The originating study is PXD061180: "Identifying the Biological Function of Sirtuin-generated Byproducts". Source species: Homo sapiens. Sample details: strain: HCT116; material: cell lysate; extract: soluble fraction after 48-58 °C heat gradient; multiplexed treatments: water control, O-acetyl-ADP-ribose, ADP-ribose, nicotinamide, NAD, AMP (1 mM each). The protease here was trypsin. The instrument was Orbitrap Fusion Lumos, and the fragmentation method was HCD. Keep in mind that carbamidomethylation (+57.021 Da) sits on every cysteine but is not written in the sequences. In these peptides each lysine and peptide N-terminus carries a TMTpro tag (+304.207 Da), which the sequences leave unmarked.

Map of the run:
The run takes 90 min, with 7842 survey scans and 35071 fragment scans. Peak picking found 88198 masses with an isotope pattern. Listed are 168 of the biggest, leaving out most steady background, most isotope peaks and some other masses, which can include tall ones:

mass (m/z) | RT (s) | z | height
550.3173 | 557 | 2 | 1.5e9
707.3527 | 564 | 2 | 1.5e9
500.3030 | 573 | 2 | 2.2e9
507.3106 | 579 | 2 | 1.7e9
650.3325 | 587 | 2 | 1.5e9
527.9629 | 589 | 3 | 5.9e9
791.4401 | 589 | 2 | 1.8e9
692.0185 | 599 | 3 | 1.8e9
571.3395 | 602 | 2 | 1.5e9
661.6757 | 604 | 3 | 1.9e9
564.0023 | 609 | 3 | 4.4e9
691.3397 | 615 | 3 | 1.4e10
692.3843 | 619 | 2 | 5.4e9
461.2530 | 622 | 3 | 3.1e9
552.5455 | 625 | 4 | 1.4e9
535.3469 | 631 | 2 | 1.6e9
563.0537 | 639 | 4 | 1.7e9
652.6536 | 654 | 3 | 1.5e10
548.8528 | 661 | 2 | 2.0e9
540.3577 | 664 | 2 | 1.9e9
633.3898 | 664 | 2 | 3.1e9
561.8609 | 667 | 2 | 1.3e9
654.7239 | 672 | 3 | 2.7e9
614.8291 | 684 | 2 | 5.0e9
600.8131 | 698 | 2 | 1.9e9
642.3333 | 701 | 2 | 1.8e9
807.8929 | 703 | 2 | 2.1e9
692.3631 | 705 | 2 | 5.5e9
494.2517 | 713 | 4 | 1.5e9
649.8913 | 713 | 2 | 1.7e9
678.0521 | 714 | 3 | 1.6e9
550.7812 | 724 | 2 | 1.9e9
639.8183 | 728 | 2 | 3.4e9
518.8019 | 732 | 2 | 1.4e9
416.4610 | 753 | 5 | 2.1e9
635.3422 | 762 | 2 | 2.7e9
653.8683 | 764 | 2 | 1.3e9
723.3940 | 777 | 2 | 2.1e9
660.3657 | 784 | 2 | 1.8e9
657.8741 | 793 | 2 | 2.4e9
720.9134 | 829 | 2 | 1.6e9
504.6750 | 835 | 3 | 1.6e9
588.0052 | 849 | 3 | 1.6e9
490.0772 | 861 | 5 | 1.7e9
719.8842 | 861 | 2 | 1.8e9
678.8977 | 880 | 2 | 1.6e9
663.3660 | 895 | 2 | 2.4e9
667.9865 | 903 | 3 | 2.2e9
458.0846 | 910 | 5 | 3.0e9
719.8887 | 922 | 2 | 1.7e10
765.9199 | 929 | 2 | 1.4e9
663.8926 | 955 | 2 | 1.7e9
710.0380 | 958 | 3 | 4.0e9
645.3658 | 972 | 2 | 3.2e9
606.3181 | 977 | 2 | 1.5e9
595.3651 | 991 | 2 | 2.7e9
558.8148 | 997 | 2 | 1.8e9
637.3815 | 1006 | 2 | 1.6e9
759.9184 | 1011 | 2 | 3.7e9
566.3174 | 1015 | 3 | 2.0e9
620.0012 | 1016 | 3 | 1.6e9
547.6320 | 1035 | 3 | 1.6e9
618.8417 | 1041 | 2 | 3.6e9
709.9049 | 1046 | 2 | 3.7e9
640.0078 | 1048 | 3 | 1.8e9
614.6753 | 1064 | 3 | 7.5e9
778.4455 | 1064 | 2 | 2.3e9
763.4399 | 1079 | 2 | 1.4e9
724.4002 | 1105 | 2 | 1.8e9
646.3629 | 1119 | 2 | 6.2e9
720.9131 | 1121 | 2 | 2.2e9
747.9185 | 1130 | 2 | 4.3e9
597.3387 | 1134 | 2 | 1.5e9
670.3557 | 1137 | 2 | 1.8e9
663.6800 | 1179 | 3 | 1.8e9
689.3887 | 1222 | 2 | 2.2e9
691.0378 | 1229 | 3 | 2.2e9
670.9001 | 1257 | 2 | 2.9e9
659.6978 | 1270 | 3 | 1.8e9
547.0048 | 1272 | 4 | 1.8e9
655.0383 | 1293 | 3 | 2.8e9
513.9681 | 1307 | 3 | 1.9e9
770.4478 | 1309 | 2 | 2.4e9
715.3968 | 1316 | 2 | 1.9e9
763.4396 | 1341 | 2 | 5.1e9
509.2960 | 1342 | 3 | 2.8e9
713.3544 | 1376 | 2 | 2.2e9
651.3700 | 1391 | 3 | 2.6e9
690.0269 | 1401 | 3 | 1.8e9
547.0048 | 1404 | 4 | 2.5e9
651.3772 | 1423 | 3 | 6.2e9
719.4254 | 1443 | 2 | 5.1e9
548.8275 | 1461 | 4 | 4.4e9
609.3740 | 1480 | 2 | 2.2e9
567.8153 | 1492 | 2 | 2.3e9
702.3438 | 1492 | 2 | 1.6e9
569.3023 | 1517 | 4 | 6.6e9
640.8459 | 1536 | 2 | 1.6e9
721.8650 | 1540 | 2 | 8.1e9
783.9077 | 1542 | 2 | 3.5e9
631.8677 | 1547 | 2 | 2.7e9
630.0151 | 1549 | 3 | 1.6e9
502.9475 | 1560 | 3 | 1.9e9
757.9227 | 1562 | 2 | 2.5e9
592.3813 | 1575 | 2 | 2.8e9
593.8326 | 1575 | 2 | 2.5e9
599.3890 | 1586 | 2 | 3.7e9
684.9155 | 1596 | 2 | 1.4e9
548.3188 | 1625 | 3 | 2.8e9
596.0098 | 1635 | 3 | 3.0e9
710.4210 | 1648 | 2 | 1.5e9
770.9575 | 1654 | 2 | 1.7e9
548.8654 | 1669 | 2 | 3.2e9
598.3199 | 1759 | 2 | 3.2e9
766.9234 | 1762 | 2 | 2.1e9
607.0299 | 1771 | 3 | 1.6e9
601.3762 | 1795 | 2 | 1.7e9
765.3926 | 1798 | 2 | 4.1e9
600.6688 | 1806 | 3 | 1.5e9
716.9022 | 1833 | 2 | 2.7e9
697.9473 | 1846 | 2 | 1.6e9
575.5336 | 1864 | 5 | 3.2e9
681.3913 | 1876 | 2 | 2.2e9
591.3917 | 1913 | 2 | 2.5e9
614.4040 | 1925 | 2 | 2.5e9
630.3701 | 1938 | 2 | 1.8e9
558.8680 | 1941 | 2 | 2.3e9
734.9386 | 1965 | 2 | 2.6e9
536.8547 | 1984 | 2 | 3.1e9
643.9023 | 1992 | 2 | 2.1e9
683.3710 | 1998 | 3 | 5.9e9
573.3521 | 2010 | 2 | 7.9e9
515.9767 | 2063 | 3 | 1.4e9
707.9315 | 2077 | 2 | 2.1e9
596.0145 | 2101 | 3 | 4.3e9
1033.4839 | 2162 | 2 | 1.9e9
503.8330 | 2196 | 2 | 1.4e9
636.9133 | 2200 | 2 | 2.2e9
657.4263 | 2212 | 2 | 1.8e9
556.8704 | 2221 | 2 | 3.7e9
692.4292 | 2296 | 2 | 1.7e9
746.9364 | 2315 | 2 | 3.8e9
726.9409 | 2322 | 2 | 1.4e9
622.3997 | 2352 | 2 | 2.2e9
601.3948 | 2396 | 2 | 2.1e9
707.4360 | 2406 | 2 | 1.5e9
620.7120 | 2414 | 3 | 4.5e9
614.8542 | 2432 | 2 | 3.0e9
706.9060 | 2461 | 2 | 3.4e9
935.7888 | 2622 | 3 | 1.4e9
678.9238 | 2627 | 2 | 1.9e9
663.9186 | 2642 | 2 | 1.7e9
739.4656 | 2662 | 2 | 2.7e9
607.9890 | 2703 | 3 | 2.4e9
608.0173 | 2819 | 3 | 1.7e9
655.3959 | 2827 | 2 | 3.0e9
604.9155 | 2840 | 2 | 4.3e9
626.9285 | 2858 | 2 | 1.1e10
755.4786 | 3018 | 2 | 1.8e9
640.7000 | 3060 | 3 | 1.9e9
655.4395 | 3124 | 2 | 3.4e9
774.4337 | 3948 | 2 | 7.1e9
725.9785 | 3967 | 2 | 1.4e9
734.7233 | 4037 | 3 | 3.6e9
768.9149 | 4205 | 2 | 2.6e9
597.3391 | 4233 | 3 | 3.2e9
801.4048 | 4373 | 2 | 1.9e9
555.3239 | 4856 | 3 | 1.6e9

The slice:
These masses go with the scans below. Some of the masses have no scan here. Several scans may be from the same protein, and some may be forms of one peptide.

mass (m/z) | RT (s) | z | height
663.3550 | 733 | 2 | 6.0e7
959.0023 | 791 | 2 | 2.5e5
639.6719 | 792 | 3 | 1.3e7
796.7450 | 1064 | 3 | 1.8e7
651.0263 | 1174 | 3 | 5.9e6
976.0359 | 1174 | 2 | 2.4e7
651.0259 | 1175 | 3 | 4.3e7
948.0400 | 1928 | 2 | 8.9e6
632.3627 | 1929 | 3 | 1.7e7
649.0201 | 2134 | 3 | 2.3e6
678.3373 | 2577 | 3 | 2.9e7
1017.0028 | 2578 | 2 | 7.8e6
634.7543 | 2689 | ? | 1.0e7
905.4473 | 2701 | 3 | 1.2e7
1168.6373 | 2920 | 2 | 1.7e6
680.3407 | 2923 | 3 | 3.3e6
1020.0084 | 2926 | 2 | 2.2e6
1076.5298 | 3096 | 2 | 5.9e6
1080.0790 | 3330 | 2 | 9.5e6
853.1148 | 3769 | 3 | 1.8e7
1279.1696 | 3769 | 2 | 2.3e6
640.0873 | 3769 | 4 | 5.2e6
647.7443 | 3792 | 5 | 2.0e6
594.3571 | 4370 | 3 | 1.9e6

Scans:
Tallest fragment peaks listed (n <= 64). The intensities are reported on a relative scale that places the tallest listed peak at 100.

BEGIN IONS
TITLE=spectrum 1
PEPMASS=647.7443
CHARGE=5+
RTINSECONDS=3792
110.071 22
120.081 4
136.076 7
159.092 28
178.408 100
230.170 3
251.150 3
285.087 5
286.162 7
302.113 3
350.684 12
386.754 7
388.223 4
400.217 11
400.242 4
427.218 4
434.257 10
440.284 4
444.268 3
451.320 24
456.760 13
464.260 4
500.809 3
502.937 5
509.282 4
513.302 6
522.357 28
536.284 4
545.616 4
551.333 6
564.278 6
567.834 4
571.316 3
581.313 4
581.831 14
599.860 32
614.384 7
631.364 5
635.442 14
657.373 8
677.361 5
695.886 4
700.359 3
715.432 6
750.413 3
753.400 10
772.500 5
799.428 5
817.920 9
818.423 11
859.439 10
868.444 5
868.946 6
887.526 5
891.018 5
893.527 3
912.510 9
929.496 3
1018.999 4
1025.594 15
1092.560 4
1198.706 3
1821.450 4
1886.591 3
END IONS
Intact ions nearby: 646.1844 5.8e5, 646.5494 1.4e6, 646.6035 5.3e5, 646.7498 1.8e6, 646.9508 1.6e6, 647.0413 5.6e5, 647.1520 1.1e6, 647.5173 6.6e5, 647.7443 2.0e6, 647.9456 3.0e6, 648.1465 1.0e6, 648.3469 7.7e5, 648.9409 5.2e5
Peak labels: 110.071 (immonium H); 159.092 (immonium W); 251.150 (int(IH)); 286.162 (b2++); 302.113 (int(WD)); 350.684 (b3++); 386.754 (y4++); 388.223 (b7+++); 400.217 (b4++); 400.242 (y8+++); 427.218 (int(DPTL)); 434.257 (b1); 444.268 (y5++); 451.320 (y1); 456.760 (b5++); 464.260 (b9+++); 500.809 (y6++); 513.302 (b6++); 522.357 (y2); 545.616 (b11+++); 551.333 (y7++); 564.278 (int(PTLDH)); 571.316 (b2); 581.831 (b7++); 599.860 (y8++); 631.364 (b8++); 635.442 (y3); 657.373 (y9++); 677.361 (int(PTLDHL)); 695.886 (b9++); 700.359 (b3); 750.413 (y10++); 753.400 (b10++); 772.500 (y4); 799.428 (b4); 817.920 (b11++); 818.423 (b11++ 13C); 859.439 (b12-H2O++); 868.444 (b12++); 868.946 (b12++ 13C); 887.526 (y5); 912.510 (b5); 1018.999 (b14++); 1025.594 (b6); 1198.706 (y8)
Potential peptides:
  EHEVLIHVEDETWDPTLDHLAK (confidence 0.99)
From: Bifunctional 3'-5' exonuclease/ATP-dependent helicase WRN (WRN, Q14191)

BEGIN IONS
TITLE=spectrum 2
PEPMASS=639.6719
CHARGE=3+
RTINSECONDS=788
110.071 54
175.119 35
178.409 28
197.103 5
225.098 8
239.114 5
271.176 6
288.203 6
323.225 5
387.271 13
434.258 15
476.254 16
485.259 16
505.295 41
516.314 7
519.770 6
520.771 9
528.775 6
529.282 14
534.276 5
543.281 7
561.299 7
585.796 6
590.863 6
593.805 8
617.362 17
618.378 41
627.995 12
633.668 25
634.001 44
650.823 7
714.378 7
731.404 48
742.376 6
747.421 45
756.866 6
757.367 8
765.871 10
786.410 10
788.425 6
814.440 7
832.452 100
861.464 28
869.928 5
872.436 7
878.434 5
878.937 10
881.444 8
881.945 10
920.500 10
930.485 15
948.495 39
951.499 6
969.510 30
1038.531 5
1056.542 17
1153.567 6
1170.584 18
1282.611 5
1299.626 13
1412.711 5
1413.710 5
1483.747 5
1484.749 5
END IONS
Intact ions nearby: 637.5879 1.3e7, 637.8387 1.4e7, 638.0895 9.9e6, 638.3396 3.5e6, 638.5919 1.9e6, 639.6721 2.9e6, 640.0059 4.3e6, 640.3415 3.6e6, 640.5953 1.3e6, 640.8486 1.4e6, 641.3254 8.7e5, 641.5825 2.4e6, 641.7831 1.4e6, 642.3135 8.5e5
Peak labels: 110.071 (immonium H); 175.119 (y1); 197.103 (int(SH-CO)); 225.098 (int(SH)); 239.114 (int(HT)); 271.176 (y2-NH3); 288.203 (y2); 387.271 (y3); 434.258 (b1); 476.254 (y8-H2O++); 485.259 (y8++); 505.295 (b2); 516.314 (y4); 519.770 (y9-H2O++); 528.775 (y9++); 534.276 (b7-H2O++); 543.281 (b7++); 585.796 (y10++); 593.805 (b8++); 617.362 (y5); 618.378 (b3); 633.668 (precursor-H2O+++); 634.001 (precursor-NH3+++); 650.823 (b9++); 714.378 (y6-NH3); 731.404 (y6); 742.376 (y13++); 747.421 (b4); 756.866 (b11-H2O++); 757.367 (b11-H2O++ 13C); 765.871 (b11++); 814.440 (y7-H2O); 832.452 (y7); 861.464 (b5); 920.500 (a6); 930.485 (b6-H2O); 948.495 (b6); 951.499 (y8-H2O); 969.510 (y8); 1038.531 (y9-H2O); 1056.542 (y9); 1153.567 (y10-NH3); 1170.584 (y10); 1299.626 (y11); 1412.711 (y12); 1413.710 (y12 13C); 1483.747 (y13); 1484.749 (y13 13C)
Potential peptides:
  EALENSHTNTEVLR (confidence 0.99)
From: Charged multivesicular body protein 4c (CHMP4C, Q96CF2)

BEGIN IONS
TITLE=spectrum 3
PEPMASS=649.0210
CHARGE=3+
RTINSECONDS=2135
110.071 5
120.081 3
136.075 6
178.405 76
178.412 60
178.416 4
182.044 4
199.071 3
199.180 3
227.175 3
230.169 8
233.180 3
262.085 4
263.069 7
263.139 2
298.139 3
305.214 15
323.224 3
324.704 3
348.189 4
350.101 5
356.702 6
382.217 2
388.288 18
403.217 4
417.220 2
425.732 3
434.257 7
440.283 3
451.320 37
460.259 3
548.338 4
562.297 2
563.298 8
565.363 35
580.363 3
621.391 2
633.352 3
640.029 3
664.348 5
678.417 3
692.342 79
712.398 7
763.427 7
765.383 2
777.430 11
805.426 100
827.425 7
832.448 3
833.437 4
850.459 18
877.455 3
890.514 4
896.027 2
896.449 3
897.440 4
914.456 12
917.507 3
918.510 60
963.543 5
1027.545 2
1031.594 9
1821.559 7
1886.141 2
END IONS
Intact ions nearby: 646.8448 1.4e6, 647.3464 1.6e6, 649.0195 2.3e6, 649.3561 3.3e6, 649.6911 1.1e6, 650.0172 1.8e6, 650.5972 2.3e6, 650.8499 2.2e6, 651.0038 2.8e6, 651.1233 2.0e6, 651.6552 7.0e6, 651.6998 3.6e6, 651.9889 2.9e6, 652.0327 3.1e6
Peak labels: 199.180 (int(IL-CO)); 227.175 (int(IL)); 262.085 (int(M(+15.99)N)); 263.069 (int(DM(+15.99))); 305.214 (cleaved tag); 324.704 (y3-CH4SO++); 348.189 (y3-NH3++); 350.101 (int(SDM(+15.99))); 356.702 (y3++); 434.257 (b1); 451.320 (y1); 548.338 (y2-NH3); 563.298 (b2); 565.363 (y2); 664.348 (a3); 692.342 (b3); 712.398 (y3); 763.427 (y4-CH4SO); 777.430 (a4); 805.426 (b4); 827.425 (y4); 850.459 (y5-CH4SO); 890.514 (a5); 896.449 (y5-H2O); 914.456 (y5); 918.510 (b5); 963.543 (y6-CH4SO); 1027.545 (y6); 1031.594 (b6)
Potential peptides:
  EEEILLSDM(+15.99)NK (confidence 0.99)
From: Bifunctional 3'-5' exonuclease/ATP-dependent helicase WRN (WRN, Q14191)

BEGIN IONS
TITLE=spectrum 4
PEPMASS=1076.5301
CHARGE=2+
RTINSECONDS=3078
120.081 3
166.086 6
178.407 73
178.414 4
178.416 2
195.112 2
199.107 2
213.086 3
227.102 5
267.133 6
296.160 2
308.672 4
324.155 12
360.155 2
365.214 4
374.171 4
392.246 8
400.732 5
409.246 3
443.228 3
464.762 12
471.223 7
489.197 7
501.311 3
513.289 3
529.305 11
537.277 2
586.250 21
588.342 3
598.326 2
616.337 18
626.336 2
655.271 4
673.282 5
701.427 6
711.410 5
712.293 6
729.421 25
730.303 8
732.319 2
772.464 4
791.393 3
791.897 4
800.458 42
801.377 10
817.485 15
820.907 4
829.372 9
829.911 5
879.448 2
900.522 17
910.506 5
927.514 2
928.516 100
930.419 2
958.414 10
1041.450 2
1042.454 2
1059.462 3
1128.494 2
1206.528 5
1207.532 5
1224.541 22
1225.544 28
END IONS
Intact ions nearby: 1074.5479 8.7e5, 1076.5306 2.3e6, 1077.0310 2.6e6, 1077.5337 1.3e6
Peak labels: 120.081 (immonium F); 166.086 (y1); 195.112 (int(PP)); 199.107 (int(PE-CO)); 227.102 (int(PE)); 267.133 (y2); 324.155 (int(PPE)); 374.171 (int(PEF)); 392.246 (b1); 471.223 (int(PPEF)); 489.197 (int(PEFD)); 501.311 (a2); 529.305 (b2); 586.250 (int(PPEFD)); 588.342 (a3); 598.326 (b3-H2O); 616.337 (b3); 626.336 (b9++); 673.282 (int(PPEFDS)); 701.427 (a4); 711.410 (b4-H2O); 729.421 (b4); 772.464 (a5); 791.897 (b12-H2O++); 800.458 (b5); 900.522 (a6); 910.506 (b6-H2O); 928.516 (b6); 1206.528 (y11-H2O); 1207.532 (y11-H2O 13C); 1224.541 (y11); 1225.544 (y11 13C)
Potential peptides:
  SHSLAQPPEFDSGVETF (confidence 0.99)
From: Tight junction protein 1 (TJP1, Q07157)

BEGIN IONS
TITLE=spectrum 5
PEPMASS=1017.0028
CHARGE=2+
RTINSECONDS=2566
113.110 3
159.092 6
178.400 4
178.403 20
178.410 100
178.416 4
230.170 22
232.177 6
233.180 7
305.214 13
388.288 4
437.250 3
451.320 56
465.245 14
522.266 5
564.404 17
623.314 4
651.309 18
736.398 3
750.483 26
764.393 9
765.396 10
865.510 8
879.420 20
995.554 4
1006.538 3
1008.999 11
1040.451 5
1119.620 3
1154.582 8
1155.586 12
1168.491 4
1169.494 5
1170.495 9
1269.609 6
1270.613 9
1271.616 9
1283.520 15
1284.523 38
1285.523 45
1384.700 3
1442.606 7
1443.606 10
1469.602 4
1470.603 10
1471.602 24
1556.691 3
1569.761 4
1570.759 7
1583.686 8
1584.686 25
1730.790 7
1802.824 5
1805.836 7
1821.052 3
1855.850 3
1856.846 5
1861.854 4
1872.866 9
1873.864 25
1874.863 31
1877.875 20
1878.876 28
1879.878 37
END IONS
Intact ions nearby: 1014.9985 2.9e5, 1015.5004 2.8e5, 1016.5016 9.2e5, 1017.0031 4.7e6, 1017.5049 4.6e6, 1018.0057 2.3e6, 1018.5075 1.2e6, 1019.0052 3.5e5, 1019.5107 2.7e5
Peak labels: 159.092 (immonium W); 305.214 (cleaved tag); 437.250 (a1); 451.320 (y1); 465.245 (b1); 522.266 (b2); 564.404 (y2); 623.314 (a3); 651.309 (b3); 736.398 (a4); 750.483 (y3); 764.393 (b4); 865.510 (y4); 879.420 (b5); 1154.582 (y6); 1168.491 (b7); 1169.494 (b7 13C); 1269.609 (y7); 1270.613 (y7 13C); 1271.616 (y7 13C2); 1283.520 (b8); 1469.602 (b9)
Potential peptides:
  CGEIDCEDWIK (confidence 0.99)
From: Bifunctional glutamate/proline--tRNA ligase (EPRS1, P07814)

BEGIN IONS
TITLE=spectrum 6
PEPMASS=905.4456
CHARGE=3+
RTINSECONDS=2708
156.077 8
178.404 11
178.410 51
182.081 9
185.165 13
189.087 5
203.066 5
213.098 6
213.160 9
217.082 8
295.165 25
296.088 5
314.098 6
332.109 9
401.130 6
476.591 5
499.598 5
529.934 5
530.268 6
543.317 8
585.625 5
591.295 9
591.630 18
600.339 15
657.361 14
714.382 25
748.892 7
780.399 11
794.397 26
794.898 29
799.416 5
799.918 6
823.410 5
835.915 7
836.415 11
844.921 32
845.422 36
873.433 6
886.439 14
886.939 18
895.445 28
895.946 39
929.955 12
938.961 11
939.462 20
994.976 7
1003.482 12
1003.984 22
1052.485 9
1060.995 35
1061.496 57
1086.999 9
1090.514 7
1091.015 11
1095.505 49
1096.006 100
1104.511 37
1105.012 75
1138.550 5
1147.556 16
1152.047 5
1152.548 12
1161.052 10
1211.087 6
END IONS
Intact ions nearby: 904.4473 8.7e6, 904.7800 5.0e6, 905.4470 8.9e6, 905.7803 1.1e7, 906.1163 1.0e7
Peak labels: 182.081 (y1); 185.165 (int(LV-CO)); 189.087 (int(TS)); 203.066 (int(DS)); 213.160 (int(LV)); 217.082 (int(SE)); 295.165 (y2); 314.098 (int(SED-H2O)); 332.109 (int(SED)); 543.317 (b7++); 600.339 (b8++); 657.361 (b9++); 714.382 (b10++); 794.397 (b11++); 794.898 (b11++ 13C); 835.915 (b12-H2O++); 836.415 (b12-NH3++); 844.921 (b12++); 845.422 (b12++ 13C); 886.439 (b13-H2O++); 886.939 (b13-NH3++); 895.445 (b13++); 895.946 (b13++ 13C); 929.955 (b14-H2O++); 938.961 (b14++); 939.462 (b14++ 13C); 994.976 (b15-NH3++); 1003.482 (b15++); 1003.984 (b15++ 13C); 1052.485 (b16-NH3++); 1060.995 (b16++); 1061.496 (b16++ 13C); 1095.505 (b17-H2O++); 1096.006 (b17-NH3++); 1104.511 (b17++); 1105.012 (b17++ 13C); 1152.047 (b18-H2O++); 1152.548 (b18-NH3++); 1161.052 (b18++)
Potential peptides:
  ERPTPSLNNNCTTSEDSLVLY (confidence 0.99)
From: Bifunctional glutamate/proline--tRNA ligase (EPRS1, P07814)

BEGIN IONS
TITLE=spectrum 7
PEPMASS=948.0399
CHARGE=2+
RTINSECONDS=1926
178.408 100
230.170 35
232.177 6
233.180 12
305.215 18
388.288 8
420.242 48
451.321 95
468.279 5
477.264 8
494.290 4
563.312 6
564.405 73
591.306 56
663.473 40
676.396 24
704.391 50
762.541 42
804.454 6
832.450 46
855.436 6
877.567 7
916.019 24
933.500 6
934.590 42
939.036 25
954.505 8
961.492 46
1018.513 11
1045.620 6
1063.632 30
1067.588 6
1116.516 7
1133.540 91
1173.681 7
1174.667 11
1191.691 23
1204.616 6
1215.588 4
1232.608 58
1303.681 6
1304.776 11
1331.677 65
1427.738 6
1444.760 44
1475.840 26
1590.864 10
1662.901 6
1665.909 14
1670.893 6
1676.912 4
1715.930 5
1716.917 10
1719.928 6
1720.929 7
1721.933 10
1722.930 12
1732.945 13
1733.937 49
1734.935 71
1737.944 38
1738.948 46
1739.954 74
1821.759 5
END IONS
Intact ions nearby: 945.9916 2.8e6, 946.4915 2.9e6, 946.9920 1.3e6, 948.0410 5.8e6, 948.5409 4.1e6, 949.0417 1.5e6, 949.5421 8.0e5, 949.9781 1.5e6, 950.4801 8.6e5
Peak labels: 305.215 (cleaved tag); 420.242 (b1); 451.321 (y1); 477.264 (b2); 563.312 (a3); 564.405 (y2); 591.306 (b3); 663.473 (y3); 676.396 (a4); 704.391 (b4); 762.541 (y4); 804.454 (a5); 832.450 (b5); 877.567 (y5); 933.500 (a6); 934.590 (y6); 939.036 (precursor-H2O++); 961.492 (b6); 1018.513 (b7); 1045.620 (y7-H2O); 1063.632 (y7); 1116.516 (b8-NH3); 1133.540 (b8); 1173.681 (y8-H2O); 1174.667 (y8-NH3); 1191.691 (y8); 1204.616 (a9); 1215.588 (b9-NH3); 1232.608 (b9); 1303.681 (a10); 1304.776 (y9); 1331.677 (b10); 1427.738 (b11-NH3); 1444.760 (b11); 1475.840 (y11)
Potential peptides:
  DGNIQEGDVVLK (confidence 0.99)
From: Tight junction protein 1 (TJP1, Q07157)

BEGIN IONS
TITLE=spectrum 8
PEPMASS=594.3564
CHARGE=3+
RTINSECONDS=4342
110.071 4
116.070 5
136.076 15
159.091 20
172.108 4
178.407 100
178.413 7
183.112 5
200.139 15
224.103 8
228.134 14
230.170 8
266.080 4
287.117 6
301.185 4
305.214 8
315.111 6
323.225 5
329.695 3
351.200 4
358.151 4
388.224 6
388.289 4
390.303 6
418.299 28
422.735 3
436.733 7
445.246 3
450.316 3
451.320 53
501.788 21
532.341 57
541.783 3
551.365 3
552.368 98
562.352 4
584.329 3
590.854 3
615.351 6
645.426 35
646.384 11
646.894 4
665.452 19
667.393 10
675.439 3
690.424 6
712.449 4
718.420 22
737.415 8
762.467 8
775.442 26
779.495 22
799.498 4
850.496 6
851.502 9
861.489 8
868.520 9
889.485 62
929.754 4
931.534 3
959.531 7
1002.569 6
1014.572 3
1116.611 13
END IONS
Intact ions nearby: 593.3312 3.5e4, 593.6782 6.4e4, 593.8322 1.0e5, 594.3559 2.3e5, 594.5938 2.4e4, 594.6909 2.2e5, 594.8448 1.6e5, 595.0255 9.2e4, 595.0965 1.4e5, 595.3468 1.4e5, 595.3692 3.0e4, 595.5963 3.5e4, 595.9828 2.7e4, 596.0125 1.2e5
Peak labels: 159.091 (immonium W); 200.139 (int(NL-CO)); 228.134 (int(NL)); 305.214 (cleaved tag); 358.151 (int(NWG)); 390.303 (a1); 418.299 (b1); 451.320 (y1); 532.341 (b2); 552.368 (y2); 665.452 (y3); 690.424 (a3); 718.420 (b3); 762.467 (y4-NH3); 775.442 (b4); 779.495 (y4); 861.489 (a5); 889.485 (b5); 1002.569 (b6); 1116.611 (b7)
Potential peptides:
  INWGNLNITK (confidence 0.99)
From: Bifunctional glutamate/proline--tRNA ligase (EPRS1, P07814)

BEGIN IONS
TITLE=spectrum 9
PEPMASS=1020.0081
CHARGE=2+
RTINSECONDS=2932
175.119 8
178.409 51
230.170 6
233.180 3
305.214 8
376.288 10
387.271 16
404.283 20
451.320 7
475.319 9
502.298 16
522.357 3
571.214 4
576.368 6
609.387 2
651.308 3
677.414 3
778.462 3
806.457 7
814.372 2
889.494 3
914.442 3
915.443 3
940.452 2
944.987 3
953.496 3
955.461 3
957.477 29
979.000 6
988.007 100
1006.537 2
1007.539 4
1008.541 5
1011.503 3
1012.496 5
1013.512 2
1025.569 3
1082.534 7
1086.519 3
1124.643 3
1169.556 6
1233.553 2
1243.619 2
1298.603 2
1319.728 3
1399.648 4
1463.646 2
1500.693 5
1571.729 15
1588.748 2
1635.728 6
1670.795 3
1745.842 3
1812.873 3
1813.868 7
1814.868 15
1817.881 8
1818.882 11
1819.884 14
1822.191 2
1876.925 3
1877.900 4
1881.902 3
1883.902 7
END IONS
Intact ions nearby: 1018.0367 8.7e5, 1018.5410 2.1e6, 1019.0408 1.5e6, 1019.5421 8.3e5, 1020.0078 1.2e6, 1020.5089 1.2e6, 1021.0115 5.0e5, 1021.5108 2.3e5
Peak labels: 175.119 (y1); 305.214 (cleaved tag); 376.288 (a1); 387.271 (y3); 404.283 (b1); 475.319 (b2); 502.298 (y4); 571.214 (int(PGWDD)); 576.368 (b3); 677.414 (b4); 778.462 (a5); 806.457 (b5); 889.494 (b6-CH4SO); 940.452 (y8-NH3); 953.496 (b6); 957.477 (y8); 988.007 (precursor-CH4SO++); 1082.534 (b7); 1086.519 (y9); 1169.556 (y10-CH4SO); 1233.553 (y10); 1298.603 (y11-CH4SO); 1399.648 (y12-CH4SO); 1463.646 (y12); 1500.693 (y13-CH4SO); 1571.729 (y14-CH4SO); 1588.748 (b12-CH4SO); 1635.728 (y14)
Potential peptides:
  VATTEM(+15.99)EPGWDDLVR (confidence 0.99)
From: EPM2A-interacting protein 1 (EPM2AIP1, Q7L775)

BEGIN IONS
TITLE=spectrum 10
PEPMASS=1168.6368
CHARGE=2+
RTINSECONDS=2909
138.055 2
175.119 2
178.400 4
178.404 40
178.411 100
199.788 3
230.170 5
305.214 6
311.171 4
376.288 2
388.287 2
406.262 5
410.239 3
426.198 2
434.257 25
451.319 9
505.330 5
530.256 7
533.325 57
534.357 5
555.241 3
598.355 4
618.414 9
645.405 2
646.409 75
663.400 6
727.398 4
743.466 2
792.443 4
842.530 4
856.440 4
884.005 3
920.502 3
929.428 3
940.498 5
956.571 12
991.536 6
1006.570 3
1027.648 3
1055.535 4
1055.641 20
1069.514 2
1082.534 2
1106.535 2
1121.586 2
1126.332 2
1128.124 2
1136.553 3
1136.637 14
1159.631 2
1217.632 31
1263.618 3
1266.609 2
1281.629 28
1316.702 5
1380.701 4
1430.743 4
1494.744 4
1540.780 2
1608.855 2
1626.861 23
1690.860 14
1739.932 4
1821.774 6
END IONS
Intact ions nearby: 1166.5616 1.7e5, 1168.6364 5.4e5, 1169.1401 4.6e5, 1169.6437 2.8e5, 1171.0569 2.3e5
Peak labels: 305.214 (cleaved tag); 311.171 (int(PVN)); 406.262 (a1); 410.239 (int(PVNV)); 426.198 (int(PEAQ)); 434.257 (b1); 451.319 (y1); 505.330 (a2); 533.325 (b2); 534.357 (y2-CH4SO); 555.241 (int(PEAQE)); 598.355 (y2); 618.414 (a3); 646.409 (b3); 663.400 (y3-CH4SO); 727.398 (y3); 743.466 (b4); 792.443 (y4-CH4SO); 842.530 (b5); 856.440 (y4); 920.502 (y5-CH4SO); 956.571 (b6); 991.536 (y6-CH4SO); 1027.648 (a7); 1055.535 (y6); 1055.641 (b7); 1136.637 (precursor-CH4SO++); 1159.631 (precursor-H2O++); 1217.632 (y8-CH4SO); 1263.618 (y8-H2O); 1281.629 (y8); 1316.702 (y9-CH4SO); 1380.701 (y9); 1430.743 (y10-CH4SO); 1494.744 (y10); 1626.861 (y12-CH4SO); 1690.860 (y12)
Potential peptides:
  EVIPVNVPEAQEEM(+15.99)K (confidence 0.99)
From: Bifunctional glutamate/proline--tRNA ligase (EPRS1, P07814)

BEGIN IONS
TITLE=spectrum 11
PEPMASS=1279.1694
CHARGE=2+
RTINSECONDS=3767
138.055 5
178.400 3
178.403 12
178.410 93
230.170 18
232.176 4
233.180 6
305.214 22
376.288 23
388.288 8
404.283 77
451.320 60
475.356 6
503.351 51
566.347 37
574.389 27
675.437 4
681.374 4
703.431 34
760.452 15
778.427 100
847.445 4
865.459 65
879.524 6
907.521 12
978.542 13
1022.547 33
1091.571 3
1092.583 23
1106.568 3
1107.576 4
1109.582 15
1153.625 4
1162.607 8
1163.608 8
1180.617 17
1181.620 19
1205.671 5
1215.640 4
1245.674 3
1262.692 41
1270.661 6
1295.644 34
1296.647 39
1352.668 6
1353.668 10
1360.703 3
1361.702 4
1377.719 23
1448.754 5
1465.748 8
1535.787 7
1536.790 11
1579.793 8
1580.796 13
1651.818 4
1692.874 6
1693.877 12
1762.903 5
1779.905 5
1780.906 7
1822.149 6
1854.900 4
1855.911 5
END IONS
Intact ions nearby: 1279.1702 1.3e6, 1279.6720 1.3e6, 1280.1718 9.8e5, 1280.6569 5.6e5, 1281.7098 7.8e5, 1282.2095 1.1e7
Peak labels: 305.214 (cleaved tag); 376.288 (a1); 404.283 (b1); 451.320 (y1); 475.356 (a2); 503.351 (b2); 566.347 (y2); 574.389 (b3); 675.437 (a4); 681.374 (y3); 703.431 (b4); 760.452 (b5); 778.427 (y4); 847.445 (y5-H2O); 865.459 (y5); 879.524 (a6); 907.521 (b6); 978.542 (y6); 1022.547 (b7); 1091.571 (b8-H2O); 1092.583 (y7); 1109.582 (b8); 1162.607 (b9-H2O); 1163.608 (b9-H2O 13C); 1180.617 (b9); 1181.620 (b9 13C); 1205.671 (y8); 1245.674 (y9-NH3); 1262.692 (y9); 1270.661 (precursor-NH3++); 1295.644 (b10); 1296.647 (b10 13C); 1352.668 (b11); 1360.703 (y10-NH3); 1361.702 (y10-NH3 13C); 1377.719 (y10); 1448.754 (y11); 1465.748 (b12); 1535.787 (y12); 1536.790 (y12 13C); 1579.793 (b13); 1580.796 (b13 13C); 1692.874 (b14); 1693.877 (b14 13C); 1779.905 (b15); 1780.906 (b15 13C); 1854.900 (y15); 1855.911 (y15 13C)
Potential peptides:
  VVAEGFDSAN(+0.98)GINISPDDK (confidence 0.99)
From: Serum paraoxonase/arylesterase 2 (PON2, Q15165)

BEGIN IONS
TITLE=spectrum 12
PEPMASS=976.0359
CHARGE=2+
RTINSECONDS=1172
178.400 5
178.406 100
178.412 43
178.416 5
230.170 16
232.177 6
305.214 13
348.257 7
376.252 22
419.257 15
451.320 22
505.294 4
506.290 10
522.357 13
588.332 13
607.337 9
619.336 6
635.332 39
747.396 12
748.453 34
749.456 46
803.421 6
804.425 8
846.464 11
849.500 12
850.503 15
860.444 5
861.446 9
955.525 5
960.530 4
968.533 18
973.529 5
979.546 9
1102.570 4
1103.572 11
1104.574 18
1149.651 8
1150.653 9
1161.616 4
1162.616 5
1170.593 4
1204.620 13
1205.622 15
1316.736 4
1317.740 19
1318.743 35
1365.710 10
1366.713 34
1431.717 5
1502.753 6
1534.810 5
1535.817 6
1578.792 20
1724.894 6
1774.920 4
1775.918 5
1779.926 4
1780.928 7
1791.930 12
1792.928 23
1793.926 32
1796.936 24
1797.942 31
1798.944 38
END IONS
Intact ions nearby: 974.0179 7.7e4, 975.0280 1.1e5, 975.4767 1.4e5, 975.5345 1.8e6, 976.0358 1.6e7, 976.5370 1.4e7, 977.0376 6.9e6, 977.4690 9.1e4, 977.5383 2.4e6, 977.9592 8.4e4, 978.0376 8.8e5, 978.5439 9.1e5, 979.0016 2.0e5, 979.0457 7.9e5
Peak labels: 305.214 (cleaved tag); 419.257 (b1); 451.320 (y1); 506.290 (b2); 522.357 (y2); 607.337 (a3); 635.332 (b3); 748.453 (y4); 803.421 (b5); 849.500 (y5); 860.444 (b6); 955.525 (b7-H2O); 960.530 (y6-H2O); 973.529 (b7); 1102.570 (b8); 1316.736 (y10)
Potential peptides:
  NSEPAGLETPEAK (confidence 0.99)
From: Bifunctional glutamate/proline--tRNA ligase (EPRS1, P07814)

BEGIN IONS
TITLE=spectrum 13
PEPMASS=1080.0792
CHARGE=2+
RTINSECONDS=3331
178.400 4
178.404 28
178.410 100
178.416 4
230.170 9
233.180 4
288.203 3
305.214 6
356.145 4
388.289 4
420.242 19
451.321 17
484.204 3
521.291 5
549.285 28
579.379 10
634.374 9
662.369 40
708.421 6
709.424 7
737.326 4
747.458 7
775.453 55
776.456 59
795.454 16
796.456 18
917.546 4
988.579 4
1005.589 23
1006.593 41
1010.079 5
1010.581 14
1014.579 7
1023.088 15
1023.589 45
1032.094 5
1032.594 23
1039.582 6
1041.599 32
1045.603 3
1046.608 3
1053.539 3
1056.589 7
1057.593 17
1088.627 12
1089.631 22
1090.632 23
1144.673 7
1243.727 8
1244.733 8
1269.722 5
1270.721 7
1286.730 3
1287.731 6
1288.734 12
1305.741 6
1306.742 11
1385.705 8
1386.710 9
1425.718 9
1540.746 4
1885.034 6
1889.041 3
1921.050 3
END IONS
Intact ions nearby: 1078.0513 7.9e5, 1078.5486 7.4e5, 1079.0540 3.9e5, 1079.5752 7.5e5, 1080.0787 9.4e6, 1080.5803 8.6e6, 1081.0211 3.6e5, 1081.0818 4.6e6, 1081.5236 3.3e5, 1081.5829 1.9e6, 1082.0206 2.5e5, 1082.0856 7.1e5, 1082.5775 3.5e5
Peak labels: no ion series assigned
Potential peptides: not identified

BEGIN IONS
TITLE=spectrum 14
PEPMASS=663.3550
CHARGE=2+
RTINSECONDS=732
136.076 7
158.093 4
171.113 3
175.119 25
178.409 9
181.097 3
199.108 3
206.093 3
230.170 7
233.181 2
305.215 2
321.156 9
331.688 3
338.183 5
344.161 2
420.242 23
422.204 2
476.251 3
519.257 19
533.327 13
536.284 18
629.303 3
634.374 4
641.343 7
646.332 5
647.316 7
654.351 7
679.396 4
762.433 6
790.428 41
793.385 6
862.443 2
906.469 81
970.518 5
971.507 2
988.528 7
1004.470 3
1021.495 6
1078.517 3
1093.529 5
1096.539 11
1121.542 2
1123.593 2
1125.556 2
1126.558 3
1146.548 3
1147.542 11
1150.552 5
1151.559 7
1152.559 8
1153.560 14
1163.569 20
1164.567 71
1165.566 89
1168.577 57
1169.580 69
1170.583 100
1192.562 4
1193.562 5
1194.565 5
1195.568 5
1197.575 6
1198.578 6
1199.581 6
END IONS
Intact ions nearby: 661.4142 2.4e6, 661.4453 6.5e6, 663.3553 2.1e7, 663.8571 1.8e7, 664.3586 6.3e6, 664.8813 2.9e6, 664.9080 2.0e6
Peak labels: 136.076 (immonium Y); 158.093 (y1-NH3); 175.119 (y1); 305.215 (cleaved tag); 321.156 (y2-NH3); 338.183 (y2); 420.242 (b1); 422.204 (y3-NH3); 519.257 (y4-NH3); 533.327 (b2); 536.284 (y4); 634.374 (a3); 646.332 (y5-H2O); 647.316 (y5-NH3); 654.351 (precursor-H2O++); 762.433 (a4); 790.428 (b4); 793.385 (y6); 906.469 (y7); 970.518 (b6-H2O); 971.507 (b6-NH3); 988.528 (b6)
Potential peptides:
  DLEQPTYR (confidence 0.99)
From: Tight junction protein 1 (TJP1, Q07157)

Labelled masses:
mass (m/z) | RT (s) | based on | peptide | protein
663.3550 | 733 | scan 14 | DLEQPTYR | TJP1
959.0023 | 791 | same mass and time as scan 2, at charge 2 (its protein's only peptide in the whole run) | EALENSHTNTEVLR | CHMP4C (rests on one peptide)
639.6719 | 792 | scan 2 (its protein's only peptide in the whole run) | EALENSHTNTEVLR | CHMP4C (rests on one peptide)
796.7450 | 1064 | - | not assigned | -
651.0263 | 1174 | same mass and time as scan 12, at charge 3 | NSEPAGLETPEAK | EPRS1
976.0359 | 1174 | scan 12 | NSEPAGLETPEAK | EPRS1
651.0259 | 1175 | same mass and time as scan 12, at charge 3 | NSEPAGLETPEAK | EPRS1
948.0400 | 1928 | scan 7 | DGNIQEGDVVLK | TJP1
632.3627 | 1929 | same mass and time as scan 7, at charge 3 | DGNIQEGDVVLK | TJP1
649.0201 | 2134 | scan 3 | EEEILLSDM(+15.99)NK | WRN
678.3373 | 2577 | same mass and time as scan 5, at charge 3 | CGEIDCEDWIK | EPRS1
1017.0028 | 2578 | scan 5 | CGEIDCEDWIK | EPRS1
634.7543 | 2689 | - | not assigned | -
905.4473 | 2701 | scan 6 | ERPTPSLNNNCTTSEDSLVLY | EPRS1
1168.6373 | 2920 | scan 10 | EVIPVNVPEAQEEM(+15.99)K | EPRS1
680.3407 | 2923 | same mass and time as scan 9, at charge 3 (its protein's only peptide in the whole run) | VATTEM(+15.99)EPGWDDLVR | EPM2AIP1 (rests on one peptide)
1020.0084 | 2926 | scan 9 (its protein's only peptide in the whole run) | VATTEM(+15.99)EPGWDDLVR | EPM2AIP1 (rests on one peptide)
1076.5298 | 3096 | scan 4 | SHSLAQPPEFDSGVETF | TJP1
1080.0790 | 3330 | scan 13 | not assigned | -
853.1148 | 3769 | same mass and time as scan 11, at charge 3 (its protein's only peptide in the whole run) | VVAEGFDSAN(+0.98)GINISPDDK | PON2 (rests on one peptide)
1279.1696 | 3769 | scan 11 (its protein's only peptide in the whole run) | VVAEGFDSAN(+0.98)GINISPDDK | PON2 (rests on one peptide)
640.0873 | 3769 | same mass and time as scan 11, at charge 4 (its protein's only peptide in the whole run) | VVAEGFDSAN(+0.98)GINISPDDK | PON2 (rests on one peptide)
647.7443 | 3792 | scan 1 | EHEVLIHVEDETWDPTLDHLAK | WRN
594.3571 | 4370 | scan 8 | INWGNLNITK | EPRS1

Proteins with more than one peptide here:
- Scans 1 and 3: 2 peptides of Bifunctional 3'-5' exonuclease/ATP-dependent helicase WRN (WRN, Q14191). These scans cover residues 242-252 and 335-356 of its 1432 residues.
- Scans 4, 7 and 14: 3 peptides of Tight junction protein 1 (TJP1, Q07157). These scans cover residues 220-231, 1053-1060 and 1577-1593 of its 1748 residues.
- Scans 5, 6, 8, 10 and 12: 5 peptides of Bifunctional glutamate/proline--tRNA ligase (EPRS1, P07814). These scans cover residues 514-528, 569-578, 734-754, 890-902 and 1448-1458 of its 1512 residues.